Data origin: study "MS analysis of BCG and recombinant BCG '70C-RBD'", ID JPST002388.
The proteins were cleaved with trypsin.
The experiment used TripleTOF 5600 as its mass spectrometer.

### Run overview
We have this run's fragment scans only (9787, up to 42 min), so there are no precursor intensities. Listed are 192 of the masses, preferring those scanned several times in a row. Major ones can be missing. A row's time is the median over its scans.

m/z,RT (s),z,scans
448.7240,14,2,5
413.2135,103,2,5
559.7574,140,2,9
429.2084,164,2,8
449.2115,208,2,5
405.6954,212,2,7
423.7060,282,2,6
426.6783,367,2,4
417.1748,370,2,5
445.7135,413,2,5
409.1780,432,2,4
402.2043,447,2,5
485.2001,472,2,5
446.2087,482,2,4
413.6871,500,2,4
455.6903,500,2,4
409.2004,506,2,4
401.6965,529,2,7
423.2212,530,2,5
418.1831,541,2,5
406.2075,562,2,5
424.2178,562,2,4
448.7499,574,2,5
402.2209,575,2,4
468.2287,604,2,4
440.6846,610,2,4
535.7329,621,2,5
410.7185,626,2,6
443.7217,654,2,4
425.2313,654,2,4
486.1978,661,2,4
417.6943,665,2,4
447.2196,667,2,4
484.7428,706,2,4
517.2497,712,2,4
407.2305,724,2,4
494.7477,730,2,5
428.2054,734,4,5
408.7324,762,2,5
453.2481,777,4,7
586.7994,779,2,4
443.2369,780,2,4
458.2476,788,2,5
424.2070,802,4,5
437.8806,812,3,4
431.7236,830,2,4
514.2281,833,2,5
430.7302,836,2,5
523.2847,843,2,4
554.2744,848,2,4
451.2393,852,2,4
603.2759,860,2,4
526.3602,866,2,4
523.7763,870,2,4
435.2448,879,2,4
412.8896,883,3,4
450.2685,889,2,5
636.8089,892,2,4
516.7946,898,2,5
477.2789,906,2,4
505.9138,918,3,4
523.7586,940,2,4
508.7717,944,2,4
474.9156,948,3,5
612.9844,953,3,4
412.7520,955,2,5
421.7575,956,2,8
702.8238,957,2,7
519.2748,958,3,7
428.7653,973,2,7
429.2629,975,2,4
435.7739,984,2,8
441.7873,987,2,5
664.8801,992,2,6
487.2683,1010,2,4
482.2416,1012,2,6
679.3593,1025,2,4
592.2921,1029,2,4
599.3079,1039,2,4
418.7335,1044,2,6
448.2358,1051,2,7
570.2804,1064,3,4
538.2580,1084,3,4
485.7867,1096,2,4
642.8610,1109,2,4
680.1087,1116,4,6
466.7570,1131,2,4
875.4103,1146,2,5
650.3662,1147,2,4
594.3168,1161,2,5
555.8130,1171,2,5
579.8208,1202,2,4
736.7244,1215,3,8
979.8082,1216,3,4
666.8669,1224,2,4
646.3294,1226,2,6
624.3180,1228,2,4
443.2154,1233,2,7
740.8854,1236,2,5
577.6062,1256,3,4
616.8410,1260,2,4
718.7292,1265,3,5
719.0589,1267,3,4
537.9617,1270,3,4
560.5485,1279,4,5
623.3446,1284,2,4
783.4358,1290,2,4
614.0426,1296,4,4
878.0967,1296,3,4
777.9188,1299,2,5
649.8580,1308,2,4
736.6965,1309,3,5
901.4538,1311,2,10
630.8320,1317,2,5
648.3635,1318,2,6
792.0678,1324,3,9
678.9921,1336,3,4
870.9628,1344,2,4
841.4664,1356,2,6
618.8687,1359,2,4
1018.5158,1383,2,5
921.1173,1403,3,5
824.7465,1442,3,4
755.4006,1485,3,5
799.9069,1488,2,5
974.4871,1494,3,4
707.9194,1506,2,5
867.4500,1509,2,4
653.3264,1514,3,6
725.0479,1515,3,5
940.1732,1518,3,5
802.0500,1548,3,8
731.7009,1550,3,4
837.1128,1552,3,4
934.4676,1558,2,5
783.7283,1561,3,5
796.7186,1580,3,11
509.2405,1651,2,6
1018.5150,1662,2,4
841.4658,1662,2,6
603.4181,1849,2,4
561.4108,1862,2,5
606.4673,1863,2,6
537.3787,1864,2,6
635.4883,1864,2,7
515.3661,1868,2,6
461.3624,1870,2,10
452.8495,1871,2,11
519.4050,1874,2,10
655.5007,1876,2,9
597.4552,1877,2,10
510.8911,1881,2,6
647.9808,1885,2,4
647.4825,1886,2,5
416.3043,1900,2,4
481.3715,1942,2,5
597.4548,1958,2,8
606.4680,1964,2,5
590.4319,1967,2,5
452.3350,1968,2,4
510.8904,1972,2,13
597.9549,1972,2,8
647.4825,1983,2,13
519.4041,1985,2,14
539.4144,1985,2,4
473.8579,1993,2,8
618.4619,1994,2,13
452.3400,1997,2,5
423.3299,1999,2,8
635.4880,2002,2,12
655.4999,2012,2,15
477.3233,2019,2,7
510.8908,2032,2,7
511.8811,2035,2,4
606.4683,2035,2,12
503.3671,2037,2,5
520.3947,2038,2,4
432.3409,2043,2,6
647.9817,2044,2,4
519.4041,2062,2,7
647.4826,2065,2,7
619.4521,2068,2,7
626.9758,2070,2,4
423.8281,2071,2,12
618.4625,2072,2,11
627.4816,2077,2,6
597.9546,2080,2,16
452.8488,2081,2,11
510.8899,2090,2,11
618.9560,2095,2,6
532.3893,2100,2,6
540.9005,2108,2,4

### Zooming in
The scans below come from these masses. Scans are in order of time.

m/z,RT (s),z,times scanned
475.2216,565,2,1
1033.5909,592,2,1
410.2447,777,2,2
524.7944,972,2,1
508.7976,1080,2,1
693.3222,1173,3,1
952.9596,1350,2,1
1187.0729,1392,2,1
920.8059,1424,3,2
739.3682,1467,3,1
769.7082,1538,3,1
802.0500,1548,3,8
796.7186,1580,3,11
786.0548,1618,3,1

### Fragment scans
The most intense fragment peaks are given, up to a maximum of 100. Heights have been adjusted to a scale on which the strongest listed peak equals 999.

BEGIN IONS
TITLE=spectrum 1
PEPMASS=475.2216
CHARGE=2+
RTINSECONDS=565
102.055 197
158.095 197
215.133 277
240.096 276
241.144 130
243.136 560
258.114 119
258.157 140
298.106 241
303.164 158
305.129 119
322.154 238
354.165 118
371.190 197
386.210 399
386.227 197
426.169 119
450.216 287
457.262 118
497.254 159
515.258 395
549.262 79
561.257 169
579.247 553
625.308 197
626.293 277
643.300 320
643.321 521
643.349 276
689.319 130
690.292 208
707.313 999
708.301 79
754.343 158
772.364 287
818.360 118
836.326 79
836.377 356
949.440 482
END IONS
Annotation: y2 = 322.154 | y4 = 450.216 | y5 = 579.247 | y6 = 707.313 | y6++ = 354.165 | y7 = 836.377 | b2 = 243.136 | b3 = 371.190 | y1-NH3 = 158.095 | y2-CH4SO = 258.157 | y2-NH3 = 305.129 | y4-CH4SO = 386.210 | y5-CH4SO = 515.258 | y5-H2O = 561.257 | y6-CH4SO = 643.321 | y6-H2O = 689.319 | y6-NH3 = 690.292 | y7-CH4SO = 772.364 | y7-H2O = 818.360 | a2 = 215.133 | prec = 949.440 | int EQ-H2O = 240.096 | int EQ = 258.114 | immonium E = 102.055
Hits:
1) IEQEGAM[Oxidation]R (almost certain)

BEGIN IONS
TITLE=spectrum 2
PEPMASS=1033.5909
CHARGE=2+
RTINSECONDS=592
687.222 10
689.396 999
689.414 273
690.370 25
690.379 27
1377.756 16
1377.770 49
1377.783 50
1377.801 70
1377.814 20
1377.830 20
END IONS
Annotation: y6 = 689.414 | b14 = 1377.756
Hits:
1) GEVLGELGLLIDAPRSATVR (about even)

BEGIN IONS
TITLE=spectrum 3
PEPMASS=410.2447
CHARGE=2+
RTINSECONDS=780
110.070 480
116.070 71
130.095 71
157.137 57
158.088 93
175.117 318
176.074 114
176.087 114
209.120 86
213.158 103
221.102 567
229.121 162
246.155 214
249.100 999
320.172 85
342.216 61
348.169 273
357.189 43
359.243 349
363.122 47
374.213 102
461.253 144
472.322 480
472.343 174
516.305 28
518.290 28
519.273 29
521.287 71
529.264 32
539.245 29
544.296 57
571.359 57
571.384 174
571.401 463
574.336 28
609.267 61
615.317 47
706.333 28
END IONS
Annotation: y1 = 175.117 | y2 = 246.155 | y3 = 359.243 | y4 = 472.322 | y5 = 571.384 | b2 = 249.100 | b3 = 348.169 | b4 = 461.253 | b5 = 574.336 | y1-NH3 = 158.088 | y2-NH3 = 229.121 | y3-NH3 = 342.216 | a2 = 221.102 | a3 = 320.172 | int VI = 213.158
Hits:
1) M[Oxidation]TVILAR (highly likely)

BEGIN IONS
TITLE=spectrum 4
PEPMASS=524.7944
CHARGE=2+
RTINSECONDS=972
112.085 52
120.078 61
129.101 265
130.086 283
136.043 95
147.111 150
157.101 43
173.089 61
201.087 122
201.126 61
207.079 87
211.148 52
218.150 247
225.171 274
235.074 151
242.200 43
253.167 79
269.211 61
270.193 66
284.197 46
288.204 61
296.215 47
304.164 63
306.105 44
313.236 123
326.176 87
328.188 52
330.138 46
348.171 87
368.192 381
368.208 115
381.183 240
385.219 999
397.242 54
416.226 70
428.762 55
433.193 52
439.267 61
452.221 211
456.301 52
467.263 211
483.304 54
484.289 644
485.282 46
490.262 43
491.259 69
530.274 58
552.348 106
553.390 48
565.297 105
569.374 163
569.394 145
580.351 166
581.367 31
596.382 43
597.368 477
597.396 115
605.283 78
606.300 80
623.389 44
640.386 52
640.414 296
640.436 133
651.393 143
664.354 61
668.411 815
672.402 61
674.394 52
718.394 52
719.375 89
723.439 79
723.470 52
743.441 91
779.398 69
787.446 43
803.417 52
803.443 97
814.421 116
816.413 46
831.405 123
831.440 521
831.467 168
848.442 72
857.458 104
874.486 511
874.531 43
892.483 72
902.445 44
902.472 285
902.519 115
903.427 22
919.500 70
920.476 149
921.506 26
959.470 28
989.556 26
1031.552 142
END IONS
Annotation: y1 = 147.111 | y2 = 218.150 | y3 = 381.183 | y4 = 452.221 | y5 = 565.297 | y6 = 664.354 | y7 = 779.398 | y8 = 892.483 | b2 = 270.193 | b3 = 385.219 | b4 = 484.289 | b5 = 597.368 | b6 = 668.411 | b7 = 831.440 | b7++ = 416.226 | b8 = 902.472 | y1-H2O = 129.101 | y1-NH3 = 130.086 | y2-NH3 = 201.126 | y8-H2O = 874.486 | b2-NH3 = 253.167 | b3-NH3 = 368.192 | b4-NH3 = 467.263 | b5-NH3 = 580.351 | b6-NH3 = 651.393 | b7-NH3 = 814.421 | a2 = 242.200 | a5 = 569.374 | a6 = 640.414 | a7 = 803.443 | int AM[Dioxidation]-CO = 207.079 | int AM[Dioxidation] = 235.074 | int VLA = 284.197 | int LDV = 328.188 | immonium R-NH3 = 112.085
Hits:
1) RLDVLAM[Dioxidation]AK (highly likely)

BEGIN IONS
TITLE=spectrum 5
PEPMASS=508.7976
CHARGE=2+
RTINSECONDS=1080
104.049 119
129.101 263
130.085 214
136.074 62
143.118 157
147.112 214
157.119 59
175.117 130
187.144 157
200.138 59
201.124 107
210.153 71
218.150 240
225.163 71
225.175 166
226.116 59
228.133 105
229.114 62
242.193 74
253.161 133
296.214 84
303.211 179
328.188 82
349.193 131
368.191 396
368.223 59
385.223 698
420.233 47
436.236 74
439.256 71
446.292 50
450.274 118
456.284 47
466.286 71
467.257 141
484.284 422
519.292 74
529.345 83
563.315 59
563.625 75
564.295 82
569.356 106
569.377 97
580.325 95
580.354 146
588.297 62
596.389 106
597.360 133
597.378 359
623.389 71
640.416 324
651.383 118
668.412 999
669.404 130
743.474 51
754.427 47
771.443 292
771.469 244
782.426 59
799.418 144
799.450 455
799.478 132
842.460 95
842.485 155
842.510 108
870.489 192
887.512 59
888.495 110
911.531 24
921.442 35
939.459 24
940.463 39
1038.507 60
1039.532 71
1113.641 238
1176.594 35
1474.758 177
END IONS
Relative to scan 4, this peptide measures about 31.99 Da lighter. The peaks in common include that scan's b3, b4, b5, b6, y1 and y2. Shifted by that mass: that scan's b7 to 799.450, b8 to 870.489, y3 to 349.193, y4 to 420.233.
Annotation: y1 = 147.112 | y2 = 218.150 | y3 = 349.193 | y4 = 420.233 | b3 = 385.223 | b4 = 484.284 | b5 = 597.378 | b6 = 668.412 | b7 = 799.450 | b8 = 870.489 | y1-H2O = 129.101 | y1-NH3 = 130.085 | y2-H2O = 200.138 | y2-NH3 = 201.124 | y8-H2O = 842.485 | b2-NH3 = 253.161 | b3-NH3 = 368.191 | b4-H2O = 466.286 | b4-NH3 = 467.257 | b5-NH3 = 580.354 | b6-NH3 = 651.383 | b7-NH3 = 782.426 | a2 = 242.193 | a5 = 569.377 | a6 = 640.416 | a7 = 771.469 | int LDV = 328.188 | b6 13C = 669.404
Hits:
1) RLDVLAMAK (almost certain)

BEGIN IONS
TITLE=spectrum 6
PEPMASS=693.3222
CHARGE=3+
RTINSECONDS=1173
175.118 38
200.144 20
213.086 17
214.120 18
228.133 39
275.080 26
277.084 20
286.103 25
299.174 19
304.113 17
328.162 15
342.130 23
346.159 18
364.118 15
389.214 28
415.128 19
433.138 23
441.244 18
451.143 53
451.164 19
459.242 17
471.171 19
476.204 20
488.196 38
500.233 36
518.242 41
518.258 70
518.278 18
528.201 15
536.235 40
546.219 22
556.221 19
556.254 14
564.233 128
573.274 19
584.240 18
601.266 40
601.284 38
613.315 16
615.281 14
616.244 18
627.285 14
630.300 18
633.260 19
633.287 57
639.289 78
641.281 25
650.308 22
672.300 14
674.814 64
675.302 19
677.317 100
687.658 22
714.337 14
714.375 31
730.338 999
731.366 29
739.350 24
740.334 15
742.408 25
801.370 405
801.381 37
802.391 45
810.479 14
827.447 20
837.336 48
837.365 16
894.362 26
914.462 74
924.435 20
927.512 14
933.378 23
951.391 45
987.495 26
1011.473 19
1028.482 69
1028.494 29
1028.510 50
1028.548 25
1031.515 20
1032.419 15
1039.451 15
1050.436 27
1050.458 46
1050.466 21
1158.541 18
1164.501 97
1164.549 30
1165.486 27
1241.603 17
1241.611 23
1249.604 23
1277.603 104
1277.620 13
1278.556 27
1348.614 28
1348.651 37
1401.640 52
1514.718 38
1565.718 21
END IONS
Annotation: y1 = 175.118 | y3 = 389.214 | y4 = 518.258 | y5 = 633.287 | y6 = 730.338 | y7 = 801.370 | y8 = 914.462 | y9 = 1028.494 | y12 = 1241.611 | y13 = 1401.640 | y14 = 1514.718 | b3 = 304.113 | b4 = 451.143 | b5 = 564.233 | b6 = 677.317 | b7 = 837.336 | b8 = 894.362 | b9 = 951.391 | b10 = 1050.458 | b11 = 1164.501 | b12 = 1277.603 | b13 = 1348.614 | y5-H2O = 615.281 | y9-NH3 = 1011.473 | b3-H2O = 286.103 | b4-H2O = 433.138 | b5-CH4SO = 500.233 | b5-H2O = 546.219 | b6-CH4SO = 613.315 | b9-H2O = 933.378 | a5 = 536.235 | a12 = 1249.604 | prec-NH3+++ = 687.658 | int PD = 213.086 | int VN = 214.120 | int NI = 228.133 | int C[Carbamidomethyl]GG = 275.080 | int EM[Oxidation] = 277.084 | int NIA = 299.174 | int GGVN = 328.162 | int PDE = 342.130 | int SEM[Oxidation] = 364.118 | int PDEVD = 556.221 | b11 13C = 1165.486
Hits:
1) SSEM[Oxidation]IIC[Carbamidomethyl]GGVNIAPDEVDR (almost certain)

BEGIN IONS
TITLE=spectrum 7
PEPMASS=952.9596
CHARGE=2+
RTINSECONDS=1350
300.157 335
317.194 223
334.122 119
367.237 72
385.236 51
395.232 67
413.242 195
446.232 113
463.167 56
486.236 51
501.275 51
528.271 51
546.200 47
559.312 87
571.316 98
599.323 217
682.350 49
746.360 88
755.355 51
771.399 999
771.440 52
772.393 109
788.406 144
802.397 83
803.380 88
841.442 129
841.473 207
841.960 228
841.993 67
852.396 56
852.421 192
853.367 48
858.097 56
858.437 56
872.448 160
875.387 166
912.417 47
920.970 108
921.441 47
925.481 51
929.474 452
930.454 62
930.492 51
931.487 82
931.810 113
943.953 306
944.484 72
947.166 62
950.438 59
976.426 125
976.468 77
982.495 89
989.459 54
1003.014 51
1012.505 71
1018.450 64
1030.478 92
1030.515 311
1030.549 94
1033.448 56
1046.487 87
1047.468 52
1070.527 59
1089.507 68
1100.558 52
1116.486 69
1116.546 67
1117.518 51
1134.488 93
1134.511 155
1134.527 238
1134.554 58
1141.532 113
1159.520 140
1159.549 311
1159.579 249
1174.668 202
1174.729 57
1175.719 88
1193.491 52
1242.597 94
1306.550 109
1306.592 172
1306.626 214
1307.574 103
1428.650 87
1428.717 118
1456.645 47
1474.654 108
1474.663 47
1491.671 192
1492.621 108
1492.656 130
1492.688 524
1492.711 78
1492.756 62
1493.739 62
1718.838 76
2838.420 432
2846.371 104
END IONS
Annotation: y3 = 317.194 | y4 = 446.232 | y5 = 559.312 | y7 = 771.399 | y8 = 872.448 | y9 = 929.474 | y10 = 1030.515 | y11 = 1159.549 | y12 = 1306.592 | y13 = 1492.688 | y14++ = 803.380 | y15 = 1718.838 | b3 = 300.157 | b4 = 413.242 | b5 = 599.323 | b6 = 746.360 | b7 = 875.387 | b8 = 976.426 | b9 = 1033.448 | b10 = 1134.511 | y9-NH3 = 912.417 | y10-H2O = 1012.505 | y11-H2O = 1141.532 | y12-CH4SO = 1242.597 | y13-H2O = 1474.663 | b4-H2O = 395.232 | b6-CH4SO = 682.350 | b10-CH4SO = 1070.527 | b10-H2O = 1116.486 | a5 = 571.316 | prec-H2O++ = 943.953 | int WM[Oxidation] = 334.122 | int WM[Oxidation]E = 463.167 | y7 13C = 772.393 | y9 13C = 930.492 | y12 13C = 1307.574
Hits:
1) ADLIWM[Oxidation]ETGTPDLEAAR (almost certain)

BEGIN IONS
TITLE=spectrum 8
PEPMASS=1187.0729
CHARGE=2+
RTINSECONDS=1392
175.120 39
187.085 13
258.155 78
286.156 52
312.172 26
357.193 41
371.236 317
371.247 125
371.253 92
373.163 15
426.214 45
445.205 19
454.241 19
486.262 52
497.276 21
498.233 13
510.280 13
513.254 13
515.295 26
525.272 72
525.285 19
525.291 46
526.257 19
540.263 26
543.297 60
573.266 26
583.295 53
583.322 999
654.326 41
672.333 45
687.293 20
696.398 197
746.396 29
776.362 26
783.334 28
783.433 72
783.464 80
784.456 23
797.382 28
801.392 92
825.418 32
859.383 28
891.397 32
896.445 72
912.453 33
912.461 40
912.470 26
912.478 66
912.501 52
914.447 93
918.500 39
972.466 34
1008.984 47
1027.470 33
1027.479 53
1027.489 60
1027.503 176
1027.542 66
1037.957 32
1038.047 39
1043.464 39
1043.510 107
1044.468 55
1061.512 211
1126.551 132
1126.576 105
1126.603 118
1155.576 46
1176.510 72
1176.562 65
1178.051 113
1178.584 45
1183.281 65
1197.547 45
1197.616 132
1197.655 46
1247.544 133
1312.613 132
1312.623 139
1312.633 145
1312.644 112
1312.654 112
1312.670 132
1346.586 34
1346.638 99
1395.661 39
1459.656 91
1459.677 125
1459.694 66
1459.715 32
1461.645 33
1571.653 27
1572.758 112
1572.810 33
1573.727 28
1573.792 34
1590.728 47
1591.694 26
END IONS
Annotation: y1 = 175.120 | y3 = 371.236 | y4 = 486.262 | y5 = 583.322 | y6 = 696.398 | y7 = 783.433 | y8 = 912.478 | y9 = 1027.503 | y10 = 1126.576 | y11 = 1197.616 | y12 = 1312.633 | y13 = 1459.677 | y14 = 1572.758 | y18++ = 1008.984 | y19++ = 1044.468 | b2 = 286.156 | b3 = 357.193 | b5 = 543.297 | b6 = 672.333 | b7 = 801.392 | b8 = 914.447 | b9 = 1061.512 | b10 = 1176.510 | b11 = 1247.544 | b12 = 1346.638 | b13 = 1461.645 | b14 = 1590.728 | y13-CH4SO = 1395.661 | b4-H2O = 426.214 | b5-H2O = 525.285 | b6-H2O = 654.326 | b8-H2O = 896.445 | b9-H2O = 1043.464 | b14-NH3 = 1573.727 | a2 = 258.155 | a5 = 515.295 | prec-H2O++ = 1178.051 | prec-NH3++ = 1178.584
Hits:
1) WVASVEELM[Oxidation]N[Deamidated]AVDESIPDPVR (almost certain)

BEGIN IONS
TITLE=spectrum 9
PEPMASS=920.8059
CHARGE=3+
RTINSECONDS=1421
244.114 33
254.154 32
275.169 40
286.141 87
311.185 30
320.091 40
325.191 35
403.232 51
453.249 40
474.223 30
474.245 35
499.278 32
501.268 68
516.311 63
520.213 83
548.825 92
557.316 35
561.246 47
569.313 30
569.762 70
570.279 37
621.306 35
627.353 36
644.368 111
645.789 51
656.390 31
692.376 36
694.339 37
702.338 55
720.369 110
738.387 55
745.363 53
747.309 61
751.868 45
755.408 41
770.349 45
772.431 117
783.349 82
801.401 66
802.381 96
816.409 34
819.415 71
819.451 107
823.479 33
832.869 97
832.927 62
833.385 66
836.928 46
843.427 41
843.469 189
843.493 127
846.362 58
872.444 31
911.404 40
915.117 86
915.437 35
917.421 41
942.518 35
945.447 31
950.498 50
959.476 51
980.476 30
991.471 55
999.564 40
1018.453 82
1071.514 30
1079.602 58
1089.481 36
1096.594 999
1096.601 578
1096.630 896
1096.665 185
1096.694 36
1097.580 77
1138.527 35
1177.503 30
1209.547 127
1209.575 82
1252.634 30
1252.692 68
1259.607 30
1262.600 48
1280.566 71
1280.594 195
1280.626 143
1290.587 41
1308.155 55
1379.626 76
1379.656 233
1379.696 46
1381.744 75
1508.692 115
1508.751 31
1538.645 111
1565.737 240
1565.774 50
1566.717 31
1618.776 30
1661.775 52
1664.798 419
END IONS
Annotation: y3 = 275.169 | y4 = 403.232 | y5 = 516.311 | y7 = 644.368 | y8 = 772.431 | y9 = 843.469 | y10 = 942.518 | y11 = 999.564 | y12 = 1096.601 | y12++ = 548.825 | y14 = 1252.692 | y15 = 1381.744 | b4 = 474.245 | b5 = 621.306 | b6 = 720.369 | b7 = 819.451 | b9 = 991.471 | b10 = 1138.527 | b11 = 1209.547 | b12 = 1280.594 | b13 = 1379.656 | b14 = 1508.692 | b15 = 1565.737 | b16 = 1664.798 | y5-NH3 = 499.278 | y7-NH3 = 627.353 | y8-NH3 = 755.408 | y12-NH3 = 1079.602 | b6-H2O = 702.338 | b7-H2O = 801.401 | b7-NH3 = 802.381 | b12-H2O = 1262.600 | a6 = 692.376 | prec-NH3+++ = 915.117 | int GVP = 254.154 | int VEG = 286.141 | int GDM[Oxidation] = 320.091 | int PGVA = 325.191 | int PGVAQ = 453.249 | prec-NH3+++ 13C = 915.437 | b15 13C = 1566.717
Hits:
1) YPNVFVVGDM[Oxidation]AAVEGVPGVAQGAIQGAK (almost certain)

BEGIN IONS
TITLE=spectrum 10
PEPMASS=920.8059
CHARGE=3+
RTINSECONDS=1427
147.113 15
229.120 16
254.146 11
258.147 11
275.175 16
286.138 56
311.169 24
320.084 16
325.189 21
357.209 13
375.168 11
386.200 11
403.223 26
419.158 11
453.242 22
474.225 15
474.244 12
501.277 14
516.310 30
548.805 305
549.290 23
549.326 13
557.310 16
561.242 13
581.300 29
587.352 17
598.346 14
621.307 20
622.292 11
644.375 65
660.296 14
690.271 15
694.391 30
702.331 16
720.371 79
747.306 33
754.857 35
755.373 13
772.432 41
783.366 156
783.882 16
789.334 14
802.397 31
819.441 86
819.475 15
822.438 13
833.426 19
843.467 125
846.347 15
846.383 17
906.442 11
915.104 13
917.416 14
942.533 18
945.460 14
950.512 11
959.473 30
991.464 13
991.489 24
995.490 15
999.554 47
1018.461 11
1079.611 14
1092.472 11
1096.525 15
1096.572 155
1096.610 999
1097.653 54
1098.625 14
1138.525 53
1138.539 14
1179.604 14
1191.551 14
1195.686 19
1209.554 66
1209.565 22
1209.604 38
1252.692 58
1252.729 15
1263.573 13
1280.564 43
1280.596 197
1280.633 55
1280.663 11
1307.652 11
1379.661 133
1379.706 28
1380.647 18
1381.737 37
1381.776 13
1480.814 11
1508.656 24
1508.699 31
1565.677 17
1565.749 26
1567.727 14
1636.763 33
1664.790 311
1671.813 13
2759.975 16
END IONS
The same precursor as scan 9 and at about the same time. The peaks in common include that scan's y7, y8, y9, y10, y11, y12, y14 and y15.
Annotation: y1 = 147.113 | y3 = 275.175 | y4 = 403.223 | y5 = 516.310 | y6 = 587.352 | y7 = 644.375 | y8 = 772.432 | y9 = 843.467 | y10 = 942.533 | y11 = 999.554 | y12 = 1096.610 | y12++ = 548.805 | y13 = 1195.686 | y13++ = 598.346 | y14 = 1252.692 | y15 = 1381.737 | y16 = 1480.814 | b3 = 375.168 | b4 = 474.244 | b5 = 621.307 | b6 = 720.371 | b7 = 819.441 | b9 = 991.489 | b10 = 1138.525 | b11 = 1209.565 | b12 = 1280.596 | b13 = 1379.661 | b14 = 1508.699 | b15 = 1565.749 | b16 = 1664.790 | y3-NH3 = 258.147 | y4-NH3 = 386.200 | b7-NH3 = 802.397 | b11-H2O = 1191.551 | b12-NH3 = 1263.573 | int VE = 229.120 | int GVP = 254.146 | int VEG = 286.138 | int PNV = 311.169 | int PGVA = 325.189 | int VGDM[Oxidation] = 419.158 | int PGVAQ = 453.242 | int PNVFV = 557.310 | b13 13C = 1380.647
Hits:
1) YPNVFVVGDM[Oxidation]AAVEGVPGVAQGAIQGAK (almost certain)

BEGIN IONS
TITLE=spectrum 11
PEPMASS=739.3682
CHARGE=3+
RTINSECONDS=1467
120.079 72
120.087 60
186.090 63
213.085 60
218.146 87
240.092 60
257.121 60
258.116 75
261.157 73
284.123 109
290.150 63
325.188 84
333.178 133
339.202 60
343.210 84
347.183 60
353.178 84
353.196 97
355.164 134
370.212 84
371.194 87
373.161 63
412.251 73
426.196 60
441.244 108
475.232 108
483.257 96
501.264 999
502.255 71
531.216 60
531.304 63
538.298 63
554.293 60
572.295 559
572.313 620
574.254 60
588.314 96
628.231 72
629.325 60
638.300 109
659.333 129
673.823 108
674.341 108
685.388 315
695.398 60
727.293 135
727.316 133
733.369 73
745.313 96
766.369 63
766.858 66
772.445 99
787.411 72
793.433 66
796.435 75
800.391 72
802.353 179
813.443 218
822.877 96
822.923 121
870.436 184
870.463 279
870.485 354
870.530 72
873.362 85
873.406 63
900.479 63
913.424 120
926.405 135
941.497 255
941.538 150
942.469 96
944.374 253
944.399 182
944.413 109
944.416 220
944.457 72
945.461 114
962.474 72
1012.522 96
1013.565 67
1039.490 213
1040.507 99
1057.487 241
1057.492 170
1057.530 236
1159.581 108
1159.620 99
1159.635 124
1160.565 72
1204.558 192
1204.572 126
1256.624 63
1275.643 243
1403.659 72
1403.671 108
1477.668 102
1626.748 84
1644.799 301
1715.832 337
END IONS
Annotation: y2 = 218.146 | y3 = 333.178 | y5 = 501.264 | y6 = 572.313 | y7 = 685.388 | y7++ = 343.210 | y8 = 813.443 | y9 = 870.463 | y10 = 941.497 | y11 = 1012.522 | y12 = 1159.620 | b2 = 258.116 | b3 = 371.194 | b4 = 531.216 | b6 = 745.313 | b7 = 802.353 | b8 = 873.362 | b9 = 944.413 | b10 = 1057.492 | b11 = 1204.572 | b12 = 1275.643 | b14 = 1403.659 | b16 = 1644.799 | b17 = 1715.832 | y5-H2O = 483.257 | y6-H2O = 554.293 | y8-NH3 = 796.435 | b2-H2O = 240.092 | b3-H2O = 353.178 | b5-H2O = 628.231 | b6-H2O = 727.316 | b9-H2O = 926.405 | b10-H2O = 1039.490 | b10-NH3 = 1040.507 | b16-H2O = 1626.748 | prec-H2O+++ = 733.369 | int GQ = 186.090 | int AGQ = 257.121 | int IF = 261.157 | int PAD = 284.123 | int FAA = 290.150 | int APAD = 355.164 | int AGQL = 370.212 | immonium F = 120.079
Hits:
1) EQLC[Carbamidomethyl]DVGAAIFAAGQLAPADAK (almost certain)

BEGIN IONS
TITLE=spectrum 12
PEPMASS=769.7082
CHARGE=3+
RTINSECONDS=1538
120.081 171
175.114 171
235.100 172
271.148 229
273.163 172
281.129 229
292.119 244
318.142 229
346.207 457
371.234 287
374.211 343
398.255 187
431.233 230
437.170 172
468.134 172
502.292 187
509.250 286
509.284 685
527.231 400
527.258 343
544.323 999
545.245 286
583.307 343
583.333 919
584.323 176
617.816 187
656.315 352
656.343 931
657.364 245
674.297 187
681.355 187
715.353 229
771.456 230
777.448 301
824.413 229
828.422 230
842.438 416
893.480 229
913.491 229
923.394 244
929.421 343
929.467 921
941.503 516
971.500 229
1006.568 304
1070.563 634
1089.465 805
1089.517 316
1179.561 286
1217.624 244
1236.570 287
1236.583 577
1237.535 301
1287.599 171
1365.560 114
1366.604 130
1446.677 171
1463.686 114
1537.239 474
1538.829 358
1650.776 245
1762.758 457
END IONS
Annotation: y4 = 346.207 | y5 = 509.284 | y6 = 656.343 | y8 = 929.467 | y9 = 1089.465 | y9++ = 545.245 | y10 = 1236.570 | y11 = 1365.560 | y15 = 1762.758 | b5 = 544.323 | b8 = 842.438 | b9 = 941.503 | b10 = 1070.563 | b11 = 1217.624 | b14 = 1650.776 | y11-H2O++ = 674.297 | y12-H2O = 1446.677 | b8-H2O = 824.413 | b10-CH4SO = 1006.568 | int LLM[Oxidation] = 374.211 | int FC[Carbamidomethyl]C[Carbamidomethyl] = 468.134 | immonium F = 120.081
Hits:
1) VALLM[Oxidation]PNSVEFC[Carbamidomethyl]C[Carbamidomethyl]LFYGAAK selected as M+1 (highly likely)

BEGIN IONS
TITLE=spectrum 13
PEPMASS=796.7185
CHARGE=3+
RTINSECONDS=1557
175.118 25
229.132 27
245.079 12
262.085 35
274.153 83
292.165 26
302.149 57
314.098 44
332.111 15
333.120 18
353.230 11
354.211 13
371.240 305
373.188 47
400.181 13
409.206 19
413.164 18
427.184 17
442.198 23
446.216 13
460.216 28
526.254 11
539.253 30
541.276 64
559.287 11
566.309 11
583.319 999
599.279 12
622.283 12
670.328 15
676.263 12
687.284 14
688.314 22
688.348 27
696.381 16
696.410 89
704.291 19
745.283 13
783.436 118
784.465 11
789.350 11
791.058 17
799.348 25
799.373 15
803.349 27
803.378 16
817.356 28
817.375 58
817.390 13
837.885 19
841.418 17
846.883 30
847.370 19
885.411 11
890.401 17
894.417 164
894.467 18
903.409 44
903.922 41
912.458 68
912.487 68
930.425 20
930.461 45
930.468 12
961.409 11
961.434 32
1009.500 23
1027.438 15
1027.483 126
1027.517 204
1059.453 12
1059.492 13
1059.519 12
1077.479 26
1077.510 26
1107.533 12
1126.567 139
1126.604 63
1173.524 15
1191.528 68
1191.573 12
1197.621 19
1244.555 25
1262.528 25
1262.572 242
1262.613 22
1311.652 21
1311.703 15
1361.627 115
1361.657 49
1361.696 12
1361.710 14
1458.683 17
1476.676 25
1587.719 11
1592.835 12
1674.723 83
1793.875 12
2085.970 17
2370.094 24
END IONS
Compared with scan 8, this peptide measures about 15.00 Da heavier. The peaks in common include scan 8's y3, y5, y6, y7, y8, y9, y10 and y11. Shifted by that mass: scan 8's b10 to 1191.528, b11 to 1262.572, b12 to 1361.627, b13 to 1476.676.
Annotation: y1 = 175.118 | y3 = 371.240 | y5 = 583.319 | y5++ = 292.165 | y6 = 696.410 | y7 = 783.436 | y8 = 912.487 | y9 = 1027.517 | y10 = 1126.567 | y11 = 1197.621 | y12 = 1311.652 | y13 = 1458.683 | b2 = 302.149 | b3 = 373.188 | b4 = 460.216 | b5 = 559.287 | b6 = 688.314 | b7 = 817.375 | b8 = 930.461 | b9 = 1077.479 | b10 = 1191.528 | b11 = 1262.572 | b12 = 1361.627 | b13 = 1476.676 | y3-H2O = 353.230 | y3-NH3 = 354.211 | y5-NH3 = 566.309 | y8-H2O = 894.467 | y9-H2O = 1009.500 | b4-H2O = 442.198 | b5-H2O = 541.276 | b6-H2O = 670.328 | b7-H2O = 799.373 | b8-H2O = 912.458 | b9-H2O = 1059.492 | b10-H2O = 1173.524 | b11-H2O = 1244.555 | b14-H2O = 1587.719 | b15-H2O = 1674.723 | a2 = 274.153 | prec-NH3+++ = 791.058 | int DE = 245.079 | int M[Oxidation]N = 262.085 | int DES-H2O = 314.098 | int DES = 332.111 | int M[Oxidation]NA = 333.120 | int NAVD = 400.181 | int PDPV = 409.206
Hits:
1) W[Oxidation]VASVEELM[Oxidation]NAVDESIPDPVR (more likely than not)

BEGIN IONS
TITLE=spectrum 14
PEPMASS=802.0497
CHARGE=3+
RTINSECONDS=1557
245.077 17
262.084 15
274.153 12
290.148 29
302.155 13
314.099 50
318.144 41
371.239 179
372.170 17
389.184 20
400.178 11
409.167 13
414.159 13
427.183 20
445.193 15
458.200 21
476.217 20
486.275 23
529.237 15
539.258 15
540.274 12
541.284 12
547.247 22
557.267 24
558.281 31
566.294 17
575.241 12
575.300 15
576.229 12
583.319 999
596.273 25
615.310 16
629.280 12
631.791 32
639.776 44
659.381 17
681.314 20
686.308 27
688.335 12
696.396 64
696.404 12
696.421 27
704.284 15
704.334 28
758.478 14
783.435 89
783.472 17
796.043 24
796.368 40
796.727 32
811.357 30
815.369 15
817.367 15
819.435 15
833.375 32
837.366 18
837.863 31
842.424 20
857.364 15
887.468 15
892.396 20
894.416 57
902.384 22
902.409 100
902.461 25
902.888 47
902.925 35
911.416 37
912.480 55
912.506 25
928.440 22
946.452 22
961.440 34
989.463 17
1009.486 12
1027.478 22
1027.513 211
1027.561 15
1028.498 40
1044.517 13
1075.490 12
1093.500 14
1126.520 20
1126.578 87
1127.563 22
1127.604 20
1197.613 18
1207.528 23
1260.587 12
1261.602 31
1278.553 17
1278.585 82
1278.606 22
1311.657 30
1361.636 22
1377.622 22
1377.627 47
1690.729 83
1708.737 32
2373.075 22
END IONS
Relative to scan 8, the neutral mass is about 31.00 Da heavier. Recurring here: that scan's y3, y5, y6, y7, y8, y9, y10 and y11. Shifted by that mass: scan 8's b10 to 1207.528, b11 to 1278.553, b12 to 1377.627.
Annotation: y3 = 371.239 | y4 = 486.275 | y5 = 583.319 | y6 = 696.404 | y7 = 783.435 | y8 = 912.480 | y9 = 1027.513 | y10 = 1126.578 | y11 = 1197.613 | y12 = 1311.657 | b2 = 318.144 | b3 = 389.184 | b4 = 476.217 | b6 = 704.334 | b7 = 833.375 | b8 = 946.452 | b9 = 1093.500 | b10 = 1207.528 | b11 = 1278.553 | b12 = 1377.627 | b15 = 1708.737 | y5-NH3 = 566.294 | y9-H2O = 1009.486 | b4-H2O = 458.200 | b5-H2O = 557.267 | b6-H2O = 686.308 | b7-H2O = 815.369 | b8-H2O = 928.440 | b9-H2O = 1075.490 | b11-H2O = 1260.587 | b15-H2O = 1690.729 | a2 = 290.148 | prec-H2O+++ = 796.043 | prec-NH3+++ = 796.368 | int DE = 245.077 | int M[Oxidation]N = 262.084 | int NAVD = 400.178 | int SVEE = 445.193 | y10 13C = 1127.563
Hits:
1) W[Dioxidation]VASVEELM[Oxidation]NAVDESIPDPVR (highly likely)

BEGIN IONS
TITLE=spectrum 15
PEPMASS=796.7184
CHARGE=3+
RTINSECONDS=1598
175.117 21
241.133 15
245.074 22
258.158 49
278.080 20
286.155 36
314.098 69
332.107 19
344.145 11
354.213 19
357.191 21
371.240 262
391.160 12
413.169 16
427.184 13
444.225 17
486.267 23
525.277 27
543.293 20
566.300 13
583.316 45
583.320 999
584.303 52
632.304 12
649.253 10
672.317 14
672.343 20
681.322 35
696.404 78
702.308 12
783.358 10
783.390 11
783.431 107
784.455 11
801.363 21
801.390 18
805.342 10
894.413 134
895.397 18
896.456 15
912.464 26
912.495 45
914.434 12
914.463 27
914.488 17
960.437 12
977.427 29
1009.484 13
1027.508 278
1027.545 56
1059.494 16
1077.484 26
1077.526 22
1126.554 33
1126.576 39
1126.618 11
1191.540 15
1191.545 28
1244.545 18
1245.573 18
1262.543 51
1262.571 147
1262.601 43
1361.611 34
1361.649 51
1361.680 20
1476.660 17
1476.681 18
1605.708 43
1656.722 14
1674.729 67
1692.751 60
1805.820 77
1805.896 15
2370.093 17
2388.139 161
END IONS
Compared with scan 14, the neutral mass is about 15.99 Da lighter. Shared peaks include that scan's y3, y4, y5, y6, y7, y8, y9 and y10. Moved by the same mass: that scan's b9 to 1077.484, b10 to 1191.540, b11 to 1262.571, b12 to 1361.649, b15 to 1692.751.
Annotation: y1 = 175.117 | y3 = 371.240 | y4 = 486.267 | y5 = 583.320 | y6 = 696.404 | y7 = 783.431 | y8 = 912.464 | y9 = 1027.508 | y10 = 1126.576 | b2 = 286.155 | b3 = 357.191 | b4 = 444.225 | b5 = 543.293 | b6 = 672.343 | b7 = 801.390 | b8 = 914.463 | b9 = 1077.484 | b10 = 1191.540 | b11 = 1262.571 | b12 = 1361.649 | b13 = 1476.660 | b14 = 1605.708 | b15 = 1692.751 | b16 = 1805.820 | y3-NH3 = 354.213 | y5-NH3 = 566.300 | y9-H2O = 1009.484 | y16-H2O++ = 914.434 | b5-H2O = 525.277 | b7-H2O = 783.358 | b8-H2O = 896.456 | b9-H2O = 1059.494 | b11-H2O = 1244.545 | b15-H2O = 1674.729 | a2 = 258.158 | prec = 2388.139 | int DE = 245.074 | int M[Dioxidation]N = 278.080 | int DES-H2O = 314.098 | int DES = 332.107 | int VDE = 344.145 | int LM[Dioxidation]N = 391.160
Hits:
1) WVASVEELM[Dioxidation]NAVDESIPDPVR (highly likely)

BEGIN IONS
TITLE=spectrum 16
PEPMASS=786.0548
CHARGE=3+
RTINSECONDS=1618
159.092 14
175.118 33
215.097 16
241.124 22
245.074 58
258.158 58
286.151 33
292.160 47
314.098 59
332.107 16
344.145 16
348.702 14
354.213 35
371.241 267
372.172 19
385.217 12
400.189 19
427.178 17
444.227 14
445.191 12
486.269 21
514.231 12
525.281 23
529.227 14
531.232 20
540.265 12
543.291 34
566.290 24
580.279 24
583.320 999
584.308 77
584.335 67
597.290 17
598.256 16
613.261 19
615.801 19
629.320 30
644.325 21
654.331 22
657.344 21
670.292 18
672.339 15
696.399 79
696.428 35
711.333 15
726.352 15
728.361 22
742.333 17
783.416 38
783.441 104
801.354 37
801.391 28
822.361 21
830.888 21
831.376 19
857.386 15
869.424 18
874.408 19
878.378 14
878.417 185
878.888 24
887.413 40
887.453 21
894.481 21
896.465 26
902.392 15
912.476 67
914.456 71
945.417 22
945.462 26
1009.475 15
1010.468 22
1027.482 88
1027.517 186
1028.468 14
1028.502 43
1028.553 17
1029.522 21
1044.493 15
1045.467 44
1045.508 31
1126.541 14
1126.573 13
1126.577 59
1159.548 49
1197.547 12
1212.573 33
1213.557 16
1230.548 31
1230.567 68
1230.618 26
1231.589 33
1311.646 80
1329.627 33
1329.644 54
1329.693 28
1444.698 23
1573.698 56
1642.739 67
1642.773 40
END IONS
Compared with scan 15, this peptide measures about 31.99 Da lighter. Shared peaks include scan 15's y3, y4, y5, y6, y7, y8, y9 and y10. Moved by the same mass: scan 15's b9 to 1045.508, b10 to 1159.548, b11 to 1230.567, b12 to 1329.644, b13 to 1444.698.
Annotation: y1 = 175.118 | y3 = 371.241 | y4 = 486.269 | y5 = 583.320 | y5++ = 292.160 | y6 = 696.399 | y6++ = 348.702 | y7 = 783.441 | y8 = 912.476 | y9 = 1027.517 | y10 = 1126.573 | y12 = 1311.646 | b2 = 286.151 | b4 = 444.227 | b5 = 543.291 | b6 = 672.339 | b7 = 801.391 | b8 = 914.456 | b9 = 1045.508 | b10 = 1159.548 | b11 = 1230.567 | b12 = 1329.644 | b13 = 1444.698 | b14 = 1573.698 | y3-NH3 = 354.213 | y5-NH3 = 566.290 | y8-H2O = 894.481 | y9-H2O = 1009.475 | y9-NH3 = 1010.468 | b5-H2O = 525.281 | b6-H2O = 654.331 | b8-H2O = 896.465 | b9-H2O = 1027.482 | b11-H2O = 1212.573 | b11-NH3 = 1213.557 | b15-H2O = 1642.739 | a2 = 258.158 | int DE = 245.074 | int DES-H2O = 314.098 | int DES = 332.107 | int VDE = 344.145 | int EEL = 372.172 | int SVEE = 445.191 | immonium W = 159.092 | b9-H2O 13C = 1028.468 | b9-H2O 13C = 1028.502 | b9-H2O 13C2 = 1029.522 | b11 13C = 1231.589
Hits:
1) WVASVEELMNAVDESIPDPVR (almost certain)

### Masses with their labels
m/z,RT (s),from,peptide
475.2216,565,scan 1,IEQEGAM[Oxidation]R
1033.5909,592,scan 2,GEVLGELGLLIDAPRSATVR (uncertain)
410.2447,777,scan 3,M[Oxidation]TVILAR
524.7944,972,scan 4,RLDVLAM[Dioxidation]AK
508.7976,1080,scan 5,RLDVLAMAK
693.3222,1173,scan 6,SSEM[Oxidation]IIC[Carbamidomethyl]GGVNIAPDEVDR
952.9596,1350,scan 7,ADLIWM[Oxidation]ETGTPDLEAAR
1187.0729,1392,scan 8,WVASVEELM[Oxidation]N[Deamidated]AVDESIPDPVR
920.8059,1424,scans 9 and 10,YPNVFVVGDM[Oxidation]AAVEGVPGVAQGAIQGAK
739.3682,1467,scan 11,EQLC[Carbamidomethyl]DVGAAIFAAGQLAPADAK
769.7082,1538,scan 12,VALLM[Oxidation]PNSVEFC[Carbamidomethyl]C[Carbamidomethyl]LFYGAAK selected as M+1
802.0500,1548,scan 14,W[Dioxidation]VASVEELM[Oxidation]NAVDESIPDPVR
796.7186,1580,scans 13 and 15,WVASVEELM[Dioxidation]NAVDESIPDPVR
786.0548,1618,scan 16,WVASVEELMNAVDESIPDPVR